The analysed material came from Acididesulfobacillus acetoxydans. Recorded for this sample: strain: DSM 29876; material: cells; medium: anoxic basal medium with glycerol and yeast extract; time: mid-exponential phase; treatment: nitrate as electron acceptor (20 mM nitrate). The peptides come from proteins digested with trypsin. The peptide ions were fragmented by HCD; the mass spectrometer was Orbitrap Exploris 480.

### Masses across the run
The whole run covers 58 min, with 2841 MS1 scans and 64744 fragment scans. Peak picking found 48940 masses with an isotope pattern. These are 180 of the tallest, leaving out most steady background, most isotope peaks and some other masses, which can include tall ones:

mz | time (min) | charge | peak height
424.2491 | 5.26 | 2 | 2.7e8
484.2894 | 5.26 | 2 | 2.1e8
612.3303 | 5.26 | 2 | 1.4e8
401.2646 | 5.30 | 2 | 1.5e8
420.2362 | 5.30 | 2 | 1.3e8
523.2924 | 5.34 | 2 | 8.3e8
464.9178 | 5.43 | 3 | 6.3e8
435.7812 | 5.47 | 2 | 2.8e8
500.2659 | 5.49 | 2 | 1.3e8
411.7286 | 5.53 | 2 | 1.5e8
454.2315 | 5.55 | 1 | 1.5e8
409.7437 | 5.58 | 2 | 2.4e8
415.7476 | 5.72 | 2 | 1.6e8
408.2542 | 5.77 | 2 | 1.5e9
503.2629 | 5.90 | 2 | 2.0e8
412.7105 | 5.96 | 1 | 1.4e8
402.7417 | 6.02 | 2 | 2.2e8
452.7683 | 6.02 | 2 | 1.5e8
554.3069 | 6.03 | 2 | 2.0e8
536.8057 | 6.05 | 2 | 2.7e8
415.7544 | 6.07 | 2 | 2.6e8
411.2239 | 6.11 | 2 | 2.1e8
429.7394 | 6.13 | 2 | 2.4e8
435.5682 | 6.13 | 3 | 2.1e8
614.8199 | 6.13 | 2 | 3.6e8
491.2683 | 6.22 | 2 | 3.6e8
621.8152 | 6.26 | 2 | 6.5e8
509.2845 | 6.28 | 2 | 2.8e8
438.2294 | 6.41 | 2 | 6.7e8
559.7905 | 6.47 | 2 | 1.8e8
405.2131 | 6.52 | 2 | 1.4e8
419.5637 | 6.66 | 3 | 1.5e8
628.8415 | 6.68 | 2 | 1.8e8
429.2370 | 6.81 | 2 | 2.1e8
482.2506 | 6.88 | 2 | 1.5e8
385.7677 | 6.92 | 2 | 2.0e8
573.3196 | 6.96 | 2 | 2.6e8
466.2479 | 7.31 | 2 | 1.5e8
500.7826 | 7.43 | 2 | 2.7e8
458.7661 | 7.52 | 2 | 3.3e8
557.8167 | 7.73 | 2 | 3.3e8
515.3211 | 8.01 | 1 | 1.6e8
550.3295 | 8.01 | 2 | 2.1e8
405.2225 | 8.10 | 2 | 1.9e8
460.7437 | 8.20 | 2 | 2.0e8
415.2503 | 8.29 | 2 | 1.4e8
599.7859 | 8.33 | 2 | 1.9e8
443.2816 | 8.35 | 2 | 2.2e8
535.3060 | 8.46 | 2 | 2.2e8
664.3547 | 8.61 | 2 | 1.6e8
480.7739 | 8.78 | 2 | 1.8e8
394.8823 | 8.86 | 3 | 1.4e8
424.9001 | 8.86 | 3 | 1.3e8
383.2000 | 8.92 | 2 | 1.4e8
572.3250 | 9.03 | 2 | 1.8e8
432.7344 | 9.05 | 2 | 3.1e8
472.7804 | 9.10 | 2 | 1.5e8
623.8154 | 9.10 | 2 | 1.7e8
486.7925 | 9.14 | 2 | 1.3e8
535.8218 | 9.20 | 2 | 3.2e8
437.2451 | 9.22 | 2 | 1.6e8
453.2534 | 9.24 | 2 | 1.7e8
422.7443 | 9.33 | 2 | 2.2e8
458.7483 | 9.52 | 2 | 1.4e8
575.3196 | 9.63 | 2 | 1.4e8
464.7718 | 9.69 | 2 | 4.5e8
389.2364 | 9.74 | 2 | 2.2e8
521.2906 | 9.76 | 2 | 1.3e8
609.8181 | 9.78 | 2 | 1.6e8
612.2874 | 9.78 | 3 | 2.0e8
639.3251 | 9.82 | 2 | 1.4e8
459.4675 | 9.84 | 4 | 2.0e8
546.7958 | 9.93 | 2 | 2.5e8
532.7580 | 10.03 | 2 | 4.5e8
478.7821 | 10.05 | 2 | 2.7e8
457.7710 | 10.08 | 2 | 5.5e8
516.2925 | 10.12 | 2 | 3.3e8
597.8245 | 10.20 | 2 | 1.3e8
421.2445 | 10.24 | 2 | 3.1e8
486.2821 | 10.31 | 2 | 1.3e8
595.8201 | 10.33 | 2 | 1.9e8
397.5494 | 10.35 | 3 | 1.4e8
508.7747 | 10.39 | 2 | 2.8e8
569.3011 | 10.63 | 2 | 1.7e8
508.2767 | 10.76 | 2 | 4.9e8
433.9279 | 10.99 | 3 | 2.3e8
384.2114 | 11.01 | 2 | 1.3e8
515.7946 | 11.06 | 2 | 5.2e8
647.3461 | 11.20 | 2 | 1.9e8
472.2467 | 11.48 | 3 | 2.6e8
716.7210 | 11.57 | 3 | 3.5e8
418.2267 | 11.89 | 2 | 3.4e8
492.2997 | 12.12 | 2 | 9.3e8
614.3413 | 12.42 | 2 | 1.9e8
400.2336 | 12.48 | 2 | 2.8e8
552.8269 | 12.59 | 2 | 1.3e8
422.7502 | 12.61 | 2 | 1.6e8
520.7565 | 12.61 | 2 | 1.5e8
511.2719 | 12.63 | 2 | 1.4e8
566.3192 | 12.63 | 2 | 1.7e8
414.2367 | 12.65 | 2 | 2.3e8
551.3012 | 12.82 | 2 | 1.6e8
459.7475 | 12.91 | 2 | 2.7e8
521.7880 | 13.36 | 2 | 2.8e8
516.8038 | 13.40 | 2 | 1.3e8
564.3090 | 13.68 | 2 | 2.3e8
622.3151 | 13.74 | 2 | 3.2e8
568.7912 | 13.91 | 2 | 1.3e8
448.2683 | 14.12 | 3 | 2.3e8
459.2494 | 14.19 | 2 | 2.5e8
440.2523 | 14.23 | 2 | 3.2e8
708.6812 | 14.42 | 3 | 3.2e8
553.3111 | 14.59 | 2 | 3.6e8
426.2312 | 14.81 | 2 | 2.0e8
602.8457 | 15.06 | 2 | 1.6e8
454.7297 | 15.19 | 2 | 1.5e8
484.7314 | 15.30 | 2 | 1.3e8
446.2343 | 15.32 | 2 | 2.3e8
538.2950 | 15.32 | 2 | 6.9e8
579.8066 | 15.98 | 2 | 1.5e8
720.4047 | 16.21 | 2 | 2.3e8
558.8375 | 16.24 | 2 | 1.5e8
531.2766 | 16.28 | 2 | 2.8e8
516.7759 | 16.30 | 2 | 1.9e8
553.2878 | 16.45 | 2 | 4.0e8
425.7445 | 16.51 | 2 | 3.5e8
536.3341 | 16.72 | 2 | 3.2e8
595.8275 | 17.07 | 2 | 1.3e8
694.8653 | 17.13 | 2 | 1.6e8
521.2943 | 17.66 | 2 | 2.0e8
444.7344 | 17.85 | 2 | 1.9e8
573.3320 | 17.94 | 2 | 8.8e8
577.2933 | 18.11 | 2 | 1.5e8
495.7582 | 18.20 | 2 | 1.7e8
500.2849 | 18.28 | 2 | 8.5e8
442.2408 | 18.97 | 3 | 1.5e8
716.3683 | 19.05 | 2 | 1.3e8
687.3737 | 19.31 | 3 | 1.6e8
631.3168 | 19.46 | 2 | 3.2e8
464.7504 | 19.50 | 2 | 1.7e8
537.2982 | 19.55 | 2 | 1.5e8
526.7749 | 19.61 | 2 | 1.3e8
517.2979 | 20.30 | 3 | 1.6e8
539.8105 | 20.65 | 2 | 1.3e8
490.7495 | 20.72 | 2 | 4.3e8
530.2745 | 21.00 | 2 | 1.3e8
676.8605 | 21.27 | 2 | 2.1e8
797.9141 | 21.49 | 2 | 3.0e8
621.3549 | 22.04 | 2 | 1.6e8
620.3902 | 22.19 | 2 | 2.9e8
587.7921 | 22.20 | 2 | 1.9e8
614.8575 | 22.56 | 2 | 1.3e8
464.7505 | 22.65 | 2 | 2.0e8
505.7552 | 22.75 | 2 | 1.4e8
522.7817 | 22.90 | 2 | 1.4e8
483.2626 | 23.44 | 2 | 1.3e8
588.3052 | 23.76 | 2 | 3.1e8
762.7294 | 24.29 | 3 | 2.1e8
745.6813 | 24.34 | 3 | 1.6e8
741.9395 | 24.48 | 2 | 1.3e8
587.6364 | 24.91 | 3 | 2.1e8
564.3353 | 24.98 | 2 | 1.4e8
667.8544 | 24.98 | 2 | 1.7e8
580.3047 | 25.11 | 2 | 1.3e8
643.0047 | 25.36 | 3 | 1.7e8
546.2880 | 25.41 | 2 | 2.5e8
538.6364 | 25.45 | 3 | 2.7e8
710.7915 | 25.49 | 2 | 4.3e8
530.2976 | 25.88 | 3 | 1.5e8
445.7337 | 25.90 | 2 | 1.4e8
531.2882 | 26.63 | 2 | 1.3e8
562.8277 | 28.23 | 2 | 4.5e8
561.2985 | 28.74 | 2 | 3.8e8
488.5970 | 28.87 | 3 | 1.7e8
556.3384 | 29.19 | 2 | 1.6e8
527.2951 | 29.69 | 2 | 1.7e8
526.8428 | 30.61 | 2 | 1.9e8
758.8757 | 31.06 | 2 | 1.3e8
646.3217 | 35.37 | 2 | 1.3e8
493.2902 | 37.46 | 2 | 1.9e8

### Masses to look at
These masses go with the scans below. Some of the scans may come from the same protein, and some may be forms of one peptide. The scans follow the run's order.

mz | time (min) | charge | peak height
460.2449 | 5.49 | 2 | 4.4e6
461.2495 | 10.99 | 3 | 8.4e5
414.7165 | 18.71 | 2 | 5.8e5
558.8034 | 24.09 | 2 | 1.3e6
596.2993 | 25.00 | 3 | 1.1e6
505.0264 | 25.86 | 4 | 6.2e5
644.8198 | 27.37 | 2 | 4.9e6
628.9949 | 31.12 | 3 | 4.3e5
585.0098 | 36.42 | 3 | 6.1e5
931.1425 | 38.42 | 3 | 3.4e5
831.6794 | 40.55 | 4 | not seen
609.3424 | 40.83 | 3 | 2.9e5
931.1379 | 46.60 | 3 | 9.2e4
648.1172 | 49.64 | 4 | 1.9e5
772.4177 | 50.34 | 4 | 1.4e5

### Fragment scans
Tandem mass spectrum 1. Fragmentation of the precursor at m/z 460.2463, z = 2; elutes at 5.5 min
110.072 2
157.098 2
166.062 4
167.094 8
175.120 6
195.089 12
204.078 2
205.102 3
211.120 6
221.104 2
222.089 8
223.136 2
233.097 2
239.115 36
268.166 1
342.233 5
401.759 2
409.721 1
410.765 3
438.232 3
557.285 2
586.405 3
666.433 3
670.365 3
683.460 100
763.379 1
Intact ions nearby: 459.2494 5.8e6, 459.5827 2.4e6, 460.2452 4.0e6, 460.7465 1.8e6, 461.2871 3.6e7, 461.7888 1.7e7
Labelled peaks:
  175.120 y1
  205.102 a2
  233.097 b2
  409.721 y6++
  557.285 y4-NH3
  670.365 y5-NH3
Sequence: TMIENRR (0.90)

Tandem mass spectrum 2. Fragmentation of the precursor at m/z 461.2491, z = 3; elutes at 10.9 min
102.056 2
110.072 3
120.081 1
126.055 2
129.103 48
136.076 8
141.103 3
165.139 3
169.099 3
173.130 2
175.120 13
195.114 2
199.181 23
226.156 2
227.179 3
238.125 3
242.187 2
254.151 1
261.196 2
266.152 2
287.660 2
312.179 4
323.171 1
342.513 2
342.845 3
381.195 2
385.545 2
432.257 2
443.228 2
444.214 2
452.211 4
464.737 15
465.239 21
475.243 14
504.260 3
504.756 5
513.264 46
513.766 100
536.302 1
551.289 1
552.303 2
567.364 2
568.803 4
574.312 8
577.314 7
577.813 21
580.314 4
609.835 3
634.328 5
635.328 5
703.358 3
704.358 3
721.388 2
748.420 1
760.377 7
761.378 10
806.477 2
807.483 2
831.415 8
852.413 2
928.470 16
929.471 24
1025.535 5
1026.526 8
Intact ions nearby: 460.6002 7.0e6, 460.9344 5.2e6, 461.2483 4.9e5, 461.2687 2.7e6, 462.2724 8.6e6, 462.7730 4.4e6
Labelled peaks:
  102.056 immonium E
  120.081 immonium F
  136.076 immonium Y
  175.120 y1
  432.257 y3
  536.302 y9++
  609.835 y10++
  634.328 y5
  635.328 b5
  748.420 b6
Sequence: YFRPAISDKER (0.90)
Likely interfering peptide: IIKPPAGEVYHR [z=3] - b2 227.179, y2 312.179, y3 475.243, y4 574.312, y5 703.358, y6 760.377, b8 806.477, y7 831.415, y8 928.470

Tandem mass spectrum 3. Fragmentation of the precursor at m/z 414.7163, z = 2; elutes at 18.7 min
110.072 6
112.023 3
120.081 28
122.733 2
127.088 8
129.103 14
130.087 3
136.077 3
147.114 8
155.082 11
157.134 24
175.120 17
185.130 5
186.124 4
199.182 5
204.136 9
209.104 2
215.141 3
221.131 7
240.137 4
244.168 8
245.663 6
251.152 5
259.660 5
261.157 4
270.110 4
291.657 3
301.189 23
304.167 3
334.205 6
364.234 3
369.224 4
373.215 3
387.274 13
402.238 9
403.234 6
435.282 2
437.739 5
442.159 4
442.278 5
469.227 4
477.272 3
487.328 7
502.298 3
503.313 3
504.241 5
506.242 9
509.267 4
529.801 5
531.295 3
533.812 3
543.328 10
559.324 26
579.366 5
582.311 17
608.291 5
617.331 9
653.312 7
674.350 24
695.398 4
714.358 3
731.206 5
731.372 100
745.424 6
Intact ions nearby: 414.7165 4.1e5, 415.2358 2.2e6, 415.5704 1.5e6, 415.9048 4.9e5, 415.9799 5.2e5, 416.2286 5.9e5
Labelled peaks: no ion series assigned
Sequence: unidentified

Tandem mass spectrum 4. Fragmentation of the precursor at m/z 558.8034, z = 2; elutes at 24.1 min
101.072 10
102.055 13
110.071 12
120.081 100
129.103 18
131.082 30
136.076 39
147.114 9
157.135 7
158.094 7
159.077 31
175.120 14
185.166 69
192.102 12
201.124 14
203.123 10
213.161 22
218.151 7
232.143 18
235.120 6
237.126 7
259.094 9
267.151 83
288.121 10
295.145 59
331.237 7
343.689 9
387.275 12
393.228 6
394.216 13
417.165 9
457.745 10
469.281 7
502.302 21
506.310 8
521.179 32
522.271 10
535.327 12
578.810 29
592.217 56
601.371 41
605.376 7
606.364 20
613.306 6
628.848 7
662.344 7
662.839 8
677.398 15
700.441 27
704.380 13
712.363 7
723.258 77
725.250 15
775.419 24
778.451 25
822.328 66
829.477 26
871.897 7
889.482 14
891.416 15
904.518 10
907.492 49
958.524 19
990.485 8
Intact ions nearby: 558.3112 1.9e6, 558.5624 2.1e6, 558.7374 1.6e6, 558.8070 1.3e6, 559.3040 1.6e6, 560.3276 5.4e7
Labelled peaks:
  102.055 immonium E
  131.082 a2
  158.094 y1-NH3
  159.077 b2
  175.120 y1
  288.121 b3
  387.275 y3
  417.165 b4
  502.302 y4
  601.371 y5
  700.441 y6
  829.477 y7
  958.524 y8
Sequence: SAEEVVDVLR (0.99)

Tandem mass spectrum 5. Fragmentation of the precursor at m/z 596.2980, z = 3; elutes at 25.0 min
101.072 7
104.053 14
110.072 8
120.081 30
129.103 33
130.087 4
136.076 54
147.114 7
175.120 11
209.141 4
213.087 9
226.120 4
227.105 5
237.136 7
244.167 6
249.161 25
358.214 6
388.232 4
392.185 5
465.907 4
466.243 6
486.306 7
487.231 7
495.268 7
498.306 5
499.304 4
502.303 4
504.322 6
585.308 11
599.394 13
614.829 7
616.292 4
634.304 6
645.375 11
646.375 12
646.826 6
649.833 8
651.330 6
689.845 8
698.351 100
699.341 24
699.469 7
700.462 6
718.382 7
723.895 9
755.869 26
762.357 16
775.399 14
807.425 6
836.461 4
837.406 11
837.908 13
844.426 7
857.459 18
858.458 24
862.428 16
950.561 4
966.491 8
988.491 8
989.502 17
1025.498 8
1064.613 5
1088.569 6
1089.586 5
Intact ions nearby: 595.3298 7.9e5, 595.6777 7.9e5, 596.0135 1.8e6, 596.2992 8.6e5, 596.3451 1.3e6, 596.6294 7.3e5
Labelled peaks:
  120.081 immonium F
  136.076 immonium Y
  175.120 y1
  213.087 internal DP
  227.105 internal PE
  249.161 a2
  388.232 y3
  392.185 b3
  465.907 y11+++
  466.243 y11+++ isotope
  495.268 y8-NH3++
  585.308 y9++
  649.833 y10++
  689.845 y11-NH3++
  755.869 y12++
  837.406 y13++
  837.908 y13++ isotope
Sequence: LYDPEYFSVREVNR (0.99)
Likely interfering peptide: HVYSFQYSGTDDLVR [z=3] - b2 237.136, b4 487.231, y4 502.303, b5 634.304, y6 718.382, b6 762.357, y7 775.399, y8 862.428, y9 1025.498

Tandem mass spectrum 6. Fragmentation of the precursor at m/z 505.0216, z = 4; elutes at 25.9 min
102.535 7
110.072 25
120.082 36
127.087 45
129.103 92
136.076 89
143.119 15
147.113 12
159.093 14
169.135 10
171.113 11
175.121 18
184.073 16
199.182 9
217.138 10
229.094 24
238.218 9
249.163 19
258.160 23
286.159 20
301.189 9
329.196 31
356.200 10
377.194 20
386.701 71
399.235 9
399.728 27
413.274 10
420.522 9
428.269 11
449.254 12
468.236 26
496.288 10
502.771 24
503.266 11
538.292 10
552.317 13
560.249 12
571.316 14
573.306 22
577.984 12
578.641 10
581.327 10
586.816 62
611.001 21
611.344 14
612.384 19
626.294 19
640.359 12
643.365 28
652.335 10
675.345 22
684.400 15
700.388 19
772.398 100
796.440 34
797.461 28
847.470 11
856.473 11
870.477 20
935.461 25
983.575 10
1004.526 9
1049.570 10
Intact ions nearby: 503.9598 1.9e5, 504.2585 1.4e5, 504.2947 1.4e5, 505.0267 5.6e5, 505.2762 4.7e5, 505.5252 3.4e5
Labelled peaks:
  129.103 y1-H2O
  136.076 immonium Y
  147.113 y1
  159.093 immonium W
  258.160 a2
  286.159 b2
  386.701 y7++
  399.235 b3
  428.269 internal WLK
  468.236 y8++
  577.984 y15+++
  581.327 y10++
  626.294 internal PNNKGD
  675.345 y6
  772.398 y7
  856.473 b7
  935.461 y8
Sequence: VWLKEAELLYPNNKGDK (0.90)

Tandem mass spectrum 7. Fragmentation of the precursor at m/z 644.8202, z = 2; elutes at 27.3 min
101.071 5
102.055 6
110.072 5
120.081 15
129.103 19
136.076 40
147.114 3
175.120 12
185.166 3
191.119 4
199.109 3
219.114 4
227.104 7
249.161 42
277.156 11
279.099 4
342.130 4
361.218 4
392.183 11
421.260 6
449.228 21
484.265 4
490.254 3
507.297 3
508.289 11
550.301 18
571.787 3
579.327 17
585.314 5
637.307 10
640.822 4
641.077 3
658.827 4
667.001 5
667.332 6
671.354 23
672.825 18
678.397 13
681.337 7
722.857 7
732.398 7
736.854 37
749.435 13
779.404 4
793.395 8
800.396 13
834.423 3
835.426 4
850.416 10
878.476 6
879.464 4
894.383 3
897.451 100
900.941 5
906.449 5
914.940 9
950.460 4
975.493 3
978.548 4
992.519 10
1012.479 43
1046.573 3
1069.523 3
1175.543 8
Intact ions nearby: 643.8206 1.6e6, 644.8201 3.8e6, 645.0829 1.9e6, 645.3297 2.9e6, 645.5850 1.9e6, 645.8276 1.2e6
Labelled peaks:
  102.055 immonium E
  120.081 immonium F
  136.076 immonium Y
  175.120 y1
  199.109 internal PE-CO
  227.104 internal PE
  249.161 a2
  277.156 b2
  279.099 internal YD
  342.130 internal DPE
  361.218 y3
  392.183 b3
  449.228 y7++
  508.289 y4
  671.354 y5
  800.396 y6
  897.451 y7
  1012.479 y8
  1175.543 y9
Sequence: LYDPEYFSVR (0.99)
Likely interfering peptide: PIRPDERDYMAQINEAKEFVR [z=4] - y3 421.260, y4 550.301, b5 579.327, y5 678.397, y6 749.435, y7 878.476, y8 992.519

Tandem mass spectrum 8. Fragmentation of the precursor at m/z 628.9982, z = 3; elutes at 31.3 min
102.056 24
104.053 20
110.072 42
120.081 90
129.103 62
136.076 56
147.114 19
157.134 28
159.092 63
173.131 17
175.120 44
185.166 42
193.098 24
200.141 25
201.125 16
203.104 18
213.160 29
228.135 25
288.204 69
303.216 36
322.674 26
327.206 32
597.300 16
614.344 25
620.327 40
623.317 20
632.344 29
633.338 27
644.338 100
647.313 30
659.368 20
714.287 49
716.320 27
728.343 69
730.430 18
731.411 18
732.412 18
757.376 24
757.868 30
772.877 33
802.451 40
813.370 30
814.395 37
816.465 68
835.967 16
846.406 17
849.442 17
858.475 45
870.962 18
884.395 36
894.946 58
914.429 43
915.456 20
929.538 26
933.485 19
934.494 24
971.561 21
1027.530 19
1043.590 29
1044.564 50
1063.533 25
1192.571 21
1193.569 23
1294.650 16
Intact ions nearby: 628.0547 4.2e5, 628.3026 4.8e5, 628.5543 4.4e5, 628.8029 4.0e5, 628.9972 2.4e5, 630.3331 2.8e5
Labelled peaks:
  102.056 immonium E
  104.053 immonium M
  159.092 immonium W
  175.120 y1
  303.216 y2
  322.674 y5++
  623.317 precursor-NH3+++
  644.338 y5
  728.343 b6
  858.475 y7
  914.429 b7
  971.561 y8
Sequence: RDPMDLWLTIPEDKR (0.90)
Likely interfering peptide: AHNFDEVALGYTEEMAVEEAKR [z=4] - y5 632.344, b6 714.287, y6 731.411, y7 802.451, b8 884.395, y8 933.485

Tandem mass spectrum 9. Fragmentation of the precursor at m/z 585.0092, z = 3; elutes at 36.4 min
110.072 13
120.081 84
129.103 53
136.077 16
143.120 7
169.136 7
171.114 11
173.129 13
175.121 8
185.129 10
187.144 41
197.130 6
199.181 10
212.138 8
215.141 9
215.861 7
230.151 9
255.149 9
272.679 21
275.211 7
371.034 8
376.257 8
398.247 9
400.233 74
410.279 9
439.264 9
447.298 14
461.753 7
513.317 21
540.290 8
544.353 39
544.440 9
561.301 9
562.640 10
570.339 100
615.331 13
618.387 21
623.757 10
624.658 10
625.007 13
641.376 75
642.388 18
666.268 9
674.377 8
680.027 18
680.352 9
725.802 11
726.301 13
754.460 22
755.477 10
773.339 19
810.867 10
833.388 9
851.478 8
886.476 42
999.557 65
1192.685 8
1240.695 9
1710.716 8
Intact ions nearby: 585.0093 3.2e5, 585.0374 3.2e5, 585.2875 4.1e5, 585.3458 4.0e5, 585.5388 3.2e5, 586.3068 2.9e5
Labelled peaks:
  120.081 immonium F
  143.120 a2
  171.114 b2
  175.121 y1
  185.129 internal LA
  255.149 y2-NH3
  400.233 y4
  513.317 y5
  561.301 b5
  570.339 y6
  641.376 y7
  754.460 y8
  886.476 b8
  999.557 b9
  1240.695 b12
Sequence: IGDFKPDLLLAGLGAPR (0.99)

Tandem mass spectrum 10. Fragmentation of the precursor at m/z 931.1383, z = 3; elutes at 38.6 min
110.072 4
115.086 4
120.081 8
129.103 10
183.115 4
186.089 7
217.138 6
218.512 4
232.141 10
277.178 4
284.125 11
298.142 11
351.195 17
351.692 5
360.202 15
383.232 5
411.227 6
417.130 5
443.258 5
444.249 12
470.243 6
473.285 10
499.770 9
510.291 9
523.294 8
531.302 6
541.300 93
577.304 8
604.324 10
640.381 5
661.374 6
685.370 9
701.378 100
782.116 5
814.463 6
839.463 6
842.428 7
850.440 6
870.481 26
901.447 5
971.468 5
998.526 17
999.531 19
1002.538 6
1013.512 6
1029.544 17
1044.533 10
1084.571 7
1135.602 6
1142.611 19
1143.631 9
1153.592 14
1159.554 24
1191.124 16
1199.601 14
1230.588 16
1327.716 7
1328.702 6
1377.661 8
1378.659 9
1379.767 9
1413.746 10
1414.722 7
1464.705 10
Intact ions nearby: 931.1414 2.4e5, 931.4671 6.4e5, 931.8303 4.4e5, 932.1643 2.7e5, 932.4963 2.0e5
Labelled peaks:
  120.081 immonium F
  183.115 b2-NH3
  186.089 internal GQ
  232.141 y2
  351.195 y6++
  360.202 y3
  417.130 internal ADDD
  473.285 y4
  604.324 y5
  685.370 b6
  701.378 y6
  814.463 y7
  1029.544 b10
  1044.533 y9
  1142.611 b11
  1159.554 y10
  1230.588 y11
  1327.716 b13
  1377.661 y12
  1378.659 y12 isotope
  1414.722 b14
  1464.705 y13
Sequence: AKIEGWGSTVIGQSFADDDIPMIQGR (0.99)
Likely interfering peptide: MISKAPEIPADIITLDLEDSVPPAEK [z=3] - y4 444.249, b5 531.302, y5 541.300, y8 842.428, b8 870.481, b13 1379.767

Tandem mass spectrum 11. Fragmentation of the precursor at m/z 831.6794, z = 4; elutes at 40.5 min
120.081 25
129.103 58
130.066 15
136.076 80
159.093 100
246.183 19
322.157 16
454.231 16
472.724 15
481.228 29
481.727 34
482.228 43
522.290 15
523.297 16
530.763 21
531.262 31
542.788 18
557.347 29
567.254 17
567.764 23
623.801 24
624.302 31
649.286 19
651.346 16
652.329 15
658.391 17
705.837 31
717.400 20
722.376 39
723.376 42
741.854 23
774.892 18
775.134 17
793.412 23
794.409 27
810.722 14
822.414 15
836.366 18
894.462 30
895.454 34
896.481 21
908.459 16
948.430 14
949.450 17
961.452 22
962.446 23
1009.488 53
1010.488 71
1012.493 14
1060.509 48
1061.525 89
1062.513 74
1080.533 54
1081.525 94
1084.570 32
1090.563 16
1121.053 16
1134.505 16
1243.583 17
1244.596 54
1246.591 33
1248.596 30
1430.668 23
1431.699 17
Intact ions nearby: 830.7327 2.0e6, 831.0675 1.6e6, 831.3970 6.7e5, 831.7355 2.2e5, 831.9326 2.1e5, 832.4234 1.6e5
Labelled peaks:
  542.788 y10++
  557.347 y5
  658.391 y6
  1012.493 b29+++
  1084.570 y10
Sequence: IREHLDKGAEMVLVTGGMSVDPDDVTPTAIR via the M+1 peak (0.45)

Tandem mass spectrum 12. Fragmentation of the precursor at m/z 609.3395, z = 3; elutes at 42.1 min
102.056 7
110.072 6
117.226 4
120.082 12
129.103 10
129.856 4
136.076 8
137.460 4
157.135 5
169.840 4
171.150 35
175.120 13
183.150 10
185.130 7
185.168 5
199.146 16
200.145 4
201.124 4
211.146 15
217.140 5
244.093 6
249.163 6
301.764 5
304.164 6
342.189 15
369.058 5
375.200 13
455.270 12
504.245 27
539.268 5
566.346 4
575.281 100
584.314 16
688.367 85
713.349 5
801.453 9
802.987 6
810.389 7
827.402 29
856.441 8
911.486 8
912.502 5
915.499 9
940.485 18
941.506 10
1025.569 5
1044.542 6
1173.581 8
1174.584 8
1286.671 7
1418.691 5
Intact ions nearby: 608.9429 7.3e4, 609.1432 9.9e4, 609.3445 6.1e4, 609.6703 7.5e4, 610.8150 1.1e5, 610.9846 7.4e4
Labelled peaks:
  102.056 immonium E
  157.135 internal LA-CO
  171.150 a2
  175.120 y1
  183.150 internal PL-CO
  185.130 internal LA
  199.146 b2
  211.146 internal PL
  244.093 internal EN
  304.164 y2
  342.189 internal PLM
  375.200 y3
  455.270 internal PLMI
  504.245 y4
  575.281 y5
  584.314 internal PLMIE
  688.367 y6
  801.453 y7
  911.486 b8
  915.499 y8
  1044.542 y9
  1173.581 y10
  1174.584 y10 isotope
  1286.671 y11
Sequence: VVPLMIEENILAEAER (0.90)

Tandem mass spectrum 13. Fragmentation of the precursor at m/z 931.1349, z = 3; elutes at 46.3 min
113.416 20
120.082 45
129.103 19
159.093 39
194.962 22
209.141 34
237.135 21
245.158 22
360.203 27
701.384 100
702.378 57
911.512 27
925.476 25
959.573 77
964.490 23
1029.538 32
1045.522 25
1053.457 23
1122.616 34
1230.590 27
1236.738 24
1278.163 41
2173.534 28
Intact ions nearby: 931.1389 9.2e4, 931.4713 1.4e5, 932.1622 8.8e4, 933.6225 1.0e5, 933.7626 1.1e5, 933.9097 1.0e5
Same precursor as scan 10, but 8 min later. The peaks in common include scan 10's b10, y3, y6 and y11.
Labelled peaks:
  120.082 immonium F
  159.093 immonium W
  360.203 y3
  701.384 y6
  1029.538 b10
  1230.590 y11
Sequence: AKIEGWGSTVIGQSFADDDIPMIQGR (0.60)

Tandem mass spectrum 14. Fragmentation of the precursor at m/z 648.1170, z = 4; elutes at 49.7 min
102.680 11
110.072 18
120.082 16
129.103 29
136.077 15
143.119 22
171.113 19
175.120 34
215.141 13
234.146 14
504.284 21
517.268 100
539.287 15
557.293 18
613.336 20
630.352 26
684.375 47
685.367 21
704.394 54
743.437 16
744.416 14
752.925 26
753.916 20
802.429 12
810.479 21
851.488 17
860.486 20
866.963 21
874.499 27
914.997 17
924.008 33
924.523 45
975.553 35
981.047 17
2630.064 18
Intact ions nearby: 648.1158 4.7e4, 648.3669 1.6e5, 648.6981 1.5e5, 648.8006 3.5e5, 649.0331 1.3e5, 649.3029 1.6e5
Labelled peaks:
  110.072 immonium H
  129.103 y1-H2O
  234.146 y2
  517.268 y5
  613.336 b5
  630.352 y6
  684.375 b6
  743.437 y7
  752.925 b14++
  924.008 b17++
Sequence: IRVEDAVGSVLLHDLTQILPGESK (0.90)

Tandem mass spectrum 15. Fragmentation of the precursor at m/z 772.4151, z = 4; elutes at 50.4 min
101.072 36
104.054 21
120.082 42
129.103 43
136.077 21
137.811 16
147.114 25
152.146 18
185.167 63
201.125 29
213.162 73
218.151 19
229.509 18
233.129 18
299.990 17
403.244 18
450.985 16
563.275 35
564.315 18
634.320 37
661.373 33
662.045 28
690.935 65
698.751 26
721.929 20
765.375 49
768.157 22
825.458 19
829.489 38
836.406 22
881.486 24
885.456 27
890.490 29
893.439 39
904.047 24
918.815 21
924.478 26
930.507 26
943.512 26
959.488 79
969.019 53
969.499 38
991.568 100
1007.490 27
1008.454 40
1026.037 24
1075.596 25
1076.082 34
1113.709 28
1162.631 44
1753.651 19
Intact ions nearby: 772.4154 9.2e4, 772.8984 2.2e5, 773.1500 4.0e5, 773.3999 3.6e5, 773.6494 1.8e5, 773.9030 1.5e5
Labelled peaks: no ion series assigned
Sequence: no peptide assigned

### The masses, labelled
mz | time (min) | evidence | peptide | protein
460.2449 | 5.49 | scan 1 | TMIENRR | PAPS reductase/FAD synthetase protein (A0A8S0Y4L5)
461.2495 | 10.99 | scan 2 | YFRPAISDKER | Na+/solute symporter (A0A8S0XYG3)
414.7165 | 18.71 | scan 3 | no label | -
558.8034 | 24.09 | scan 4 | SAEEVVDVLR | YkuS family protein (A0A8S0XBI4)
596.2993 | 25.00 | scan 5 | LYDPEYFSVREVNR | Plasmid pRiA4b ORF-3 protein (A0A8S0VY48)
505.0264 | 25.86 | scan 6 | VWLKEAELLYPNNKGDK | PAPS reductase/FAD synthetase protein (A0A8S0Y4L5)
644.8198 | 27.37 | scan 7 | LYDPEYFSVR | Plasmid pRiA4b ORF-3 protein (A0A8S0VY48)
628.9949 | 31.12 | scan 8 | RDPMDLWLTIPEDKR | Plasmid pRiA4b ORF-3 protein (A0A8S0VY48)
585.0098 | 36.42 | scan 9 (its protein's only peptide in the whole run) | IGDFKPDLLLAGLGAPR | N-acetylglucosaminyldiphosphoundecaprenol N-acetyl-beta-D-mannosaminyltransferase (A0A8S0W1Q4) (rests on one peptide)
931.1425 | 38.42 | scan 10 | AKIEGWGSTVIGQSFADDDIPMIQGR | Molybdopterin molybdenumtransferase (A0A8S0Y3B0)
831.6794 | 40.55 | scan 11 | IREHLDKGAEMVLVTGGMSVDPDDVTPTAIR via the M+1 peak (only a guess) | Molybdopterin molybdenumtransferase (A0A8S0Y3B0), if the peptide is right
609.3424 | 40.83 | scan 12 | VVPLMIEENILAEAER | Molybdopterin molybdenumtransferase (A0A8S0Y3B0)
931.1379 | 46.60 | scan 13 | AKIEGWGSTVIGQSFADDDIPMIQGR (uncertain) | Molybdopterin molybdenumtransferase (A0A8S0Y3B0), if the peptide is right
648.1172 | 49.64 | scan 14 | IRVEDAVGSVLLHDLTQILPGESK | Molybdopterin molybdenumtransferase (A0A8S0Y3B0)
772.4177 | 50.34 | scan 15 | no label | -

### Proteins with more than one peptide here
- Scans 1 and 6: 2 peptides of PAPS reductase/FAD synthetase protein (DEACI_0021, A0A8S0Y4L5). These scans cover residues 558-574 and 709-715 of its 777 residues.
- Scans 5, 7 and 8: 3 peptides of Plasmid pRiA4b ORF-3 protein (DEACI_1711, A0A8S0VY48). These scans cover residues 172-185 and 288-302 of its 351 residues.
- Scans 10, 12 and 14: 3 peptides of Molybdopterin molybdenumtransferase (DEACI_2566, A0A8S0Y3B0). These scans cover residues 4-27, 139-154 and 198-223 of its 340 residues. Scans 11 and 13 may belong here too.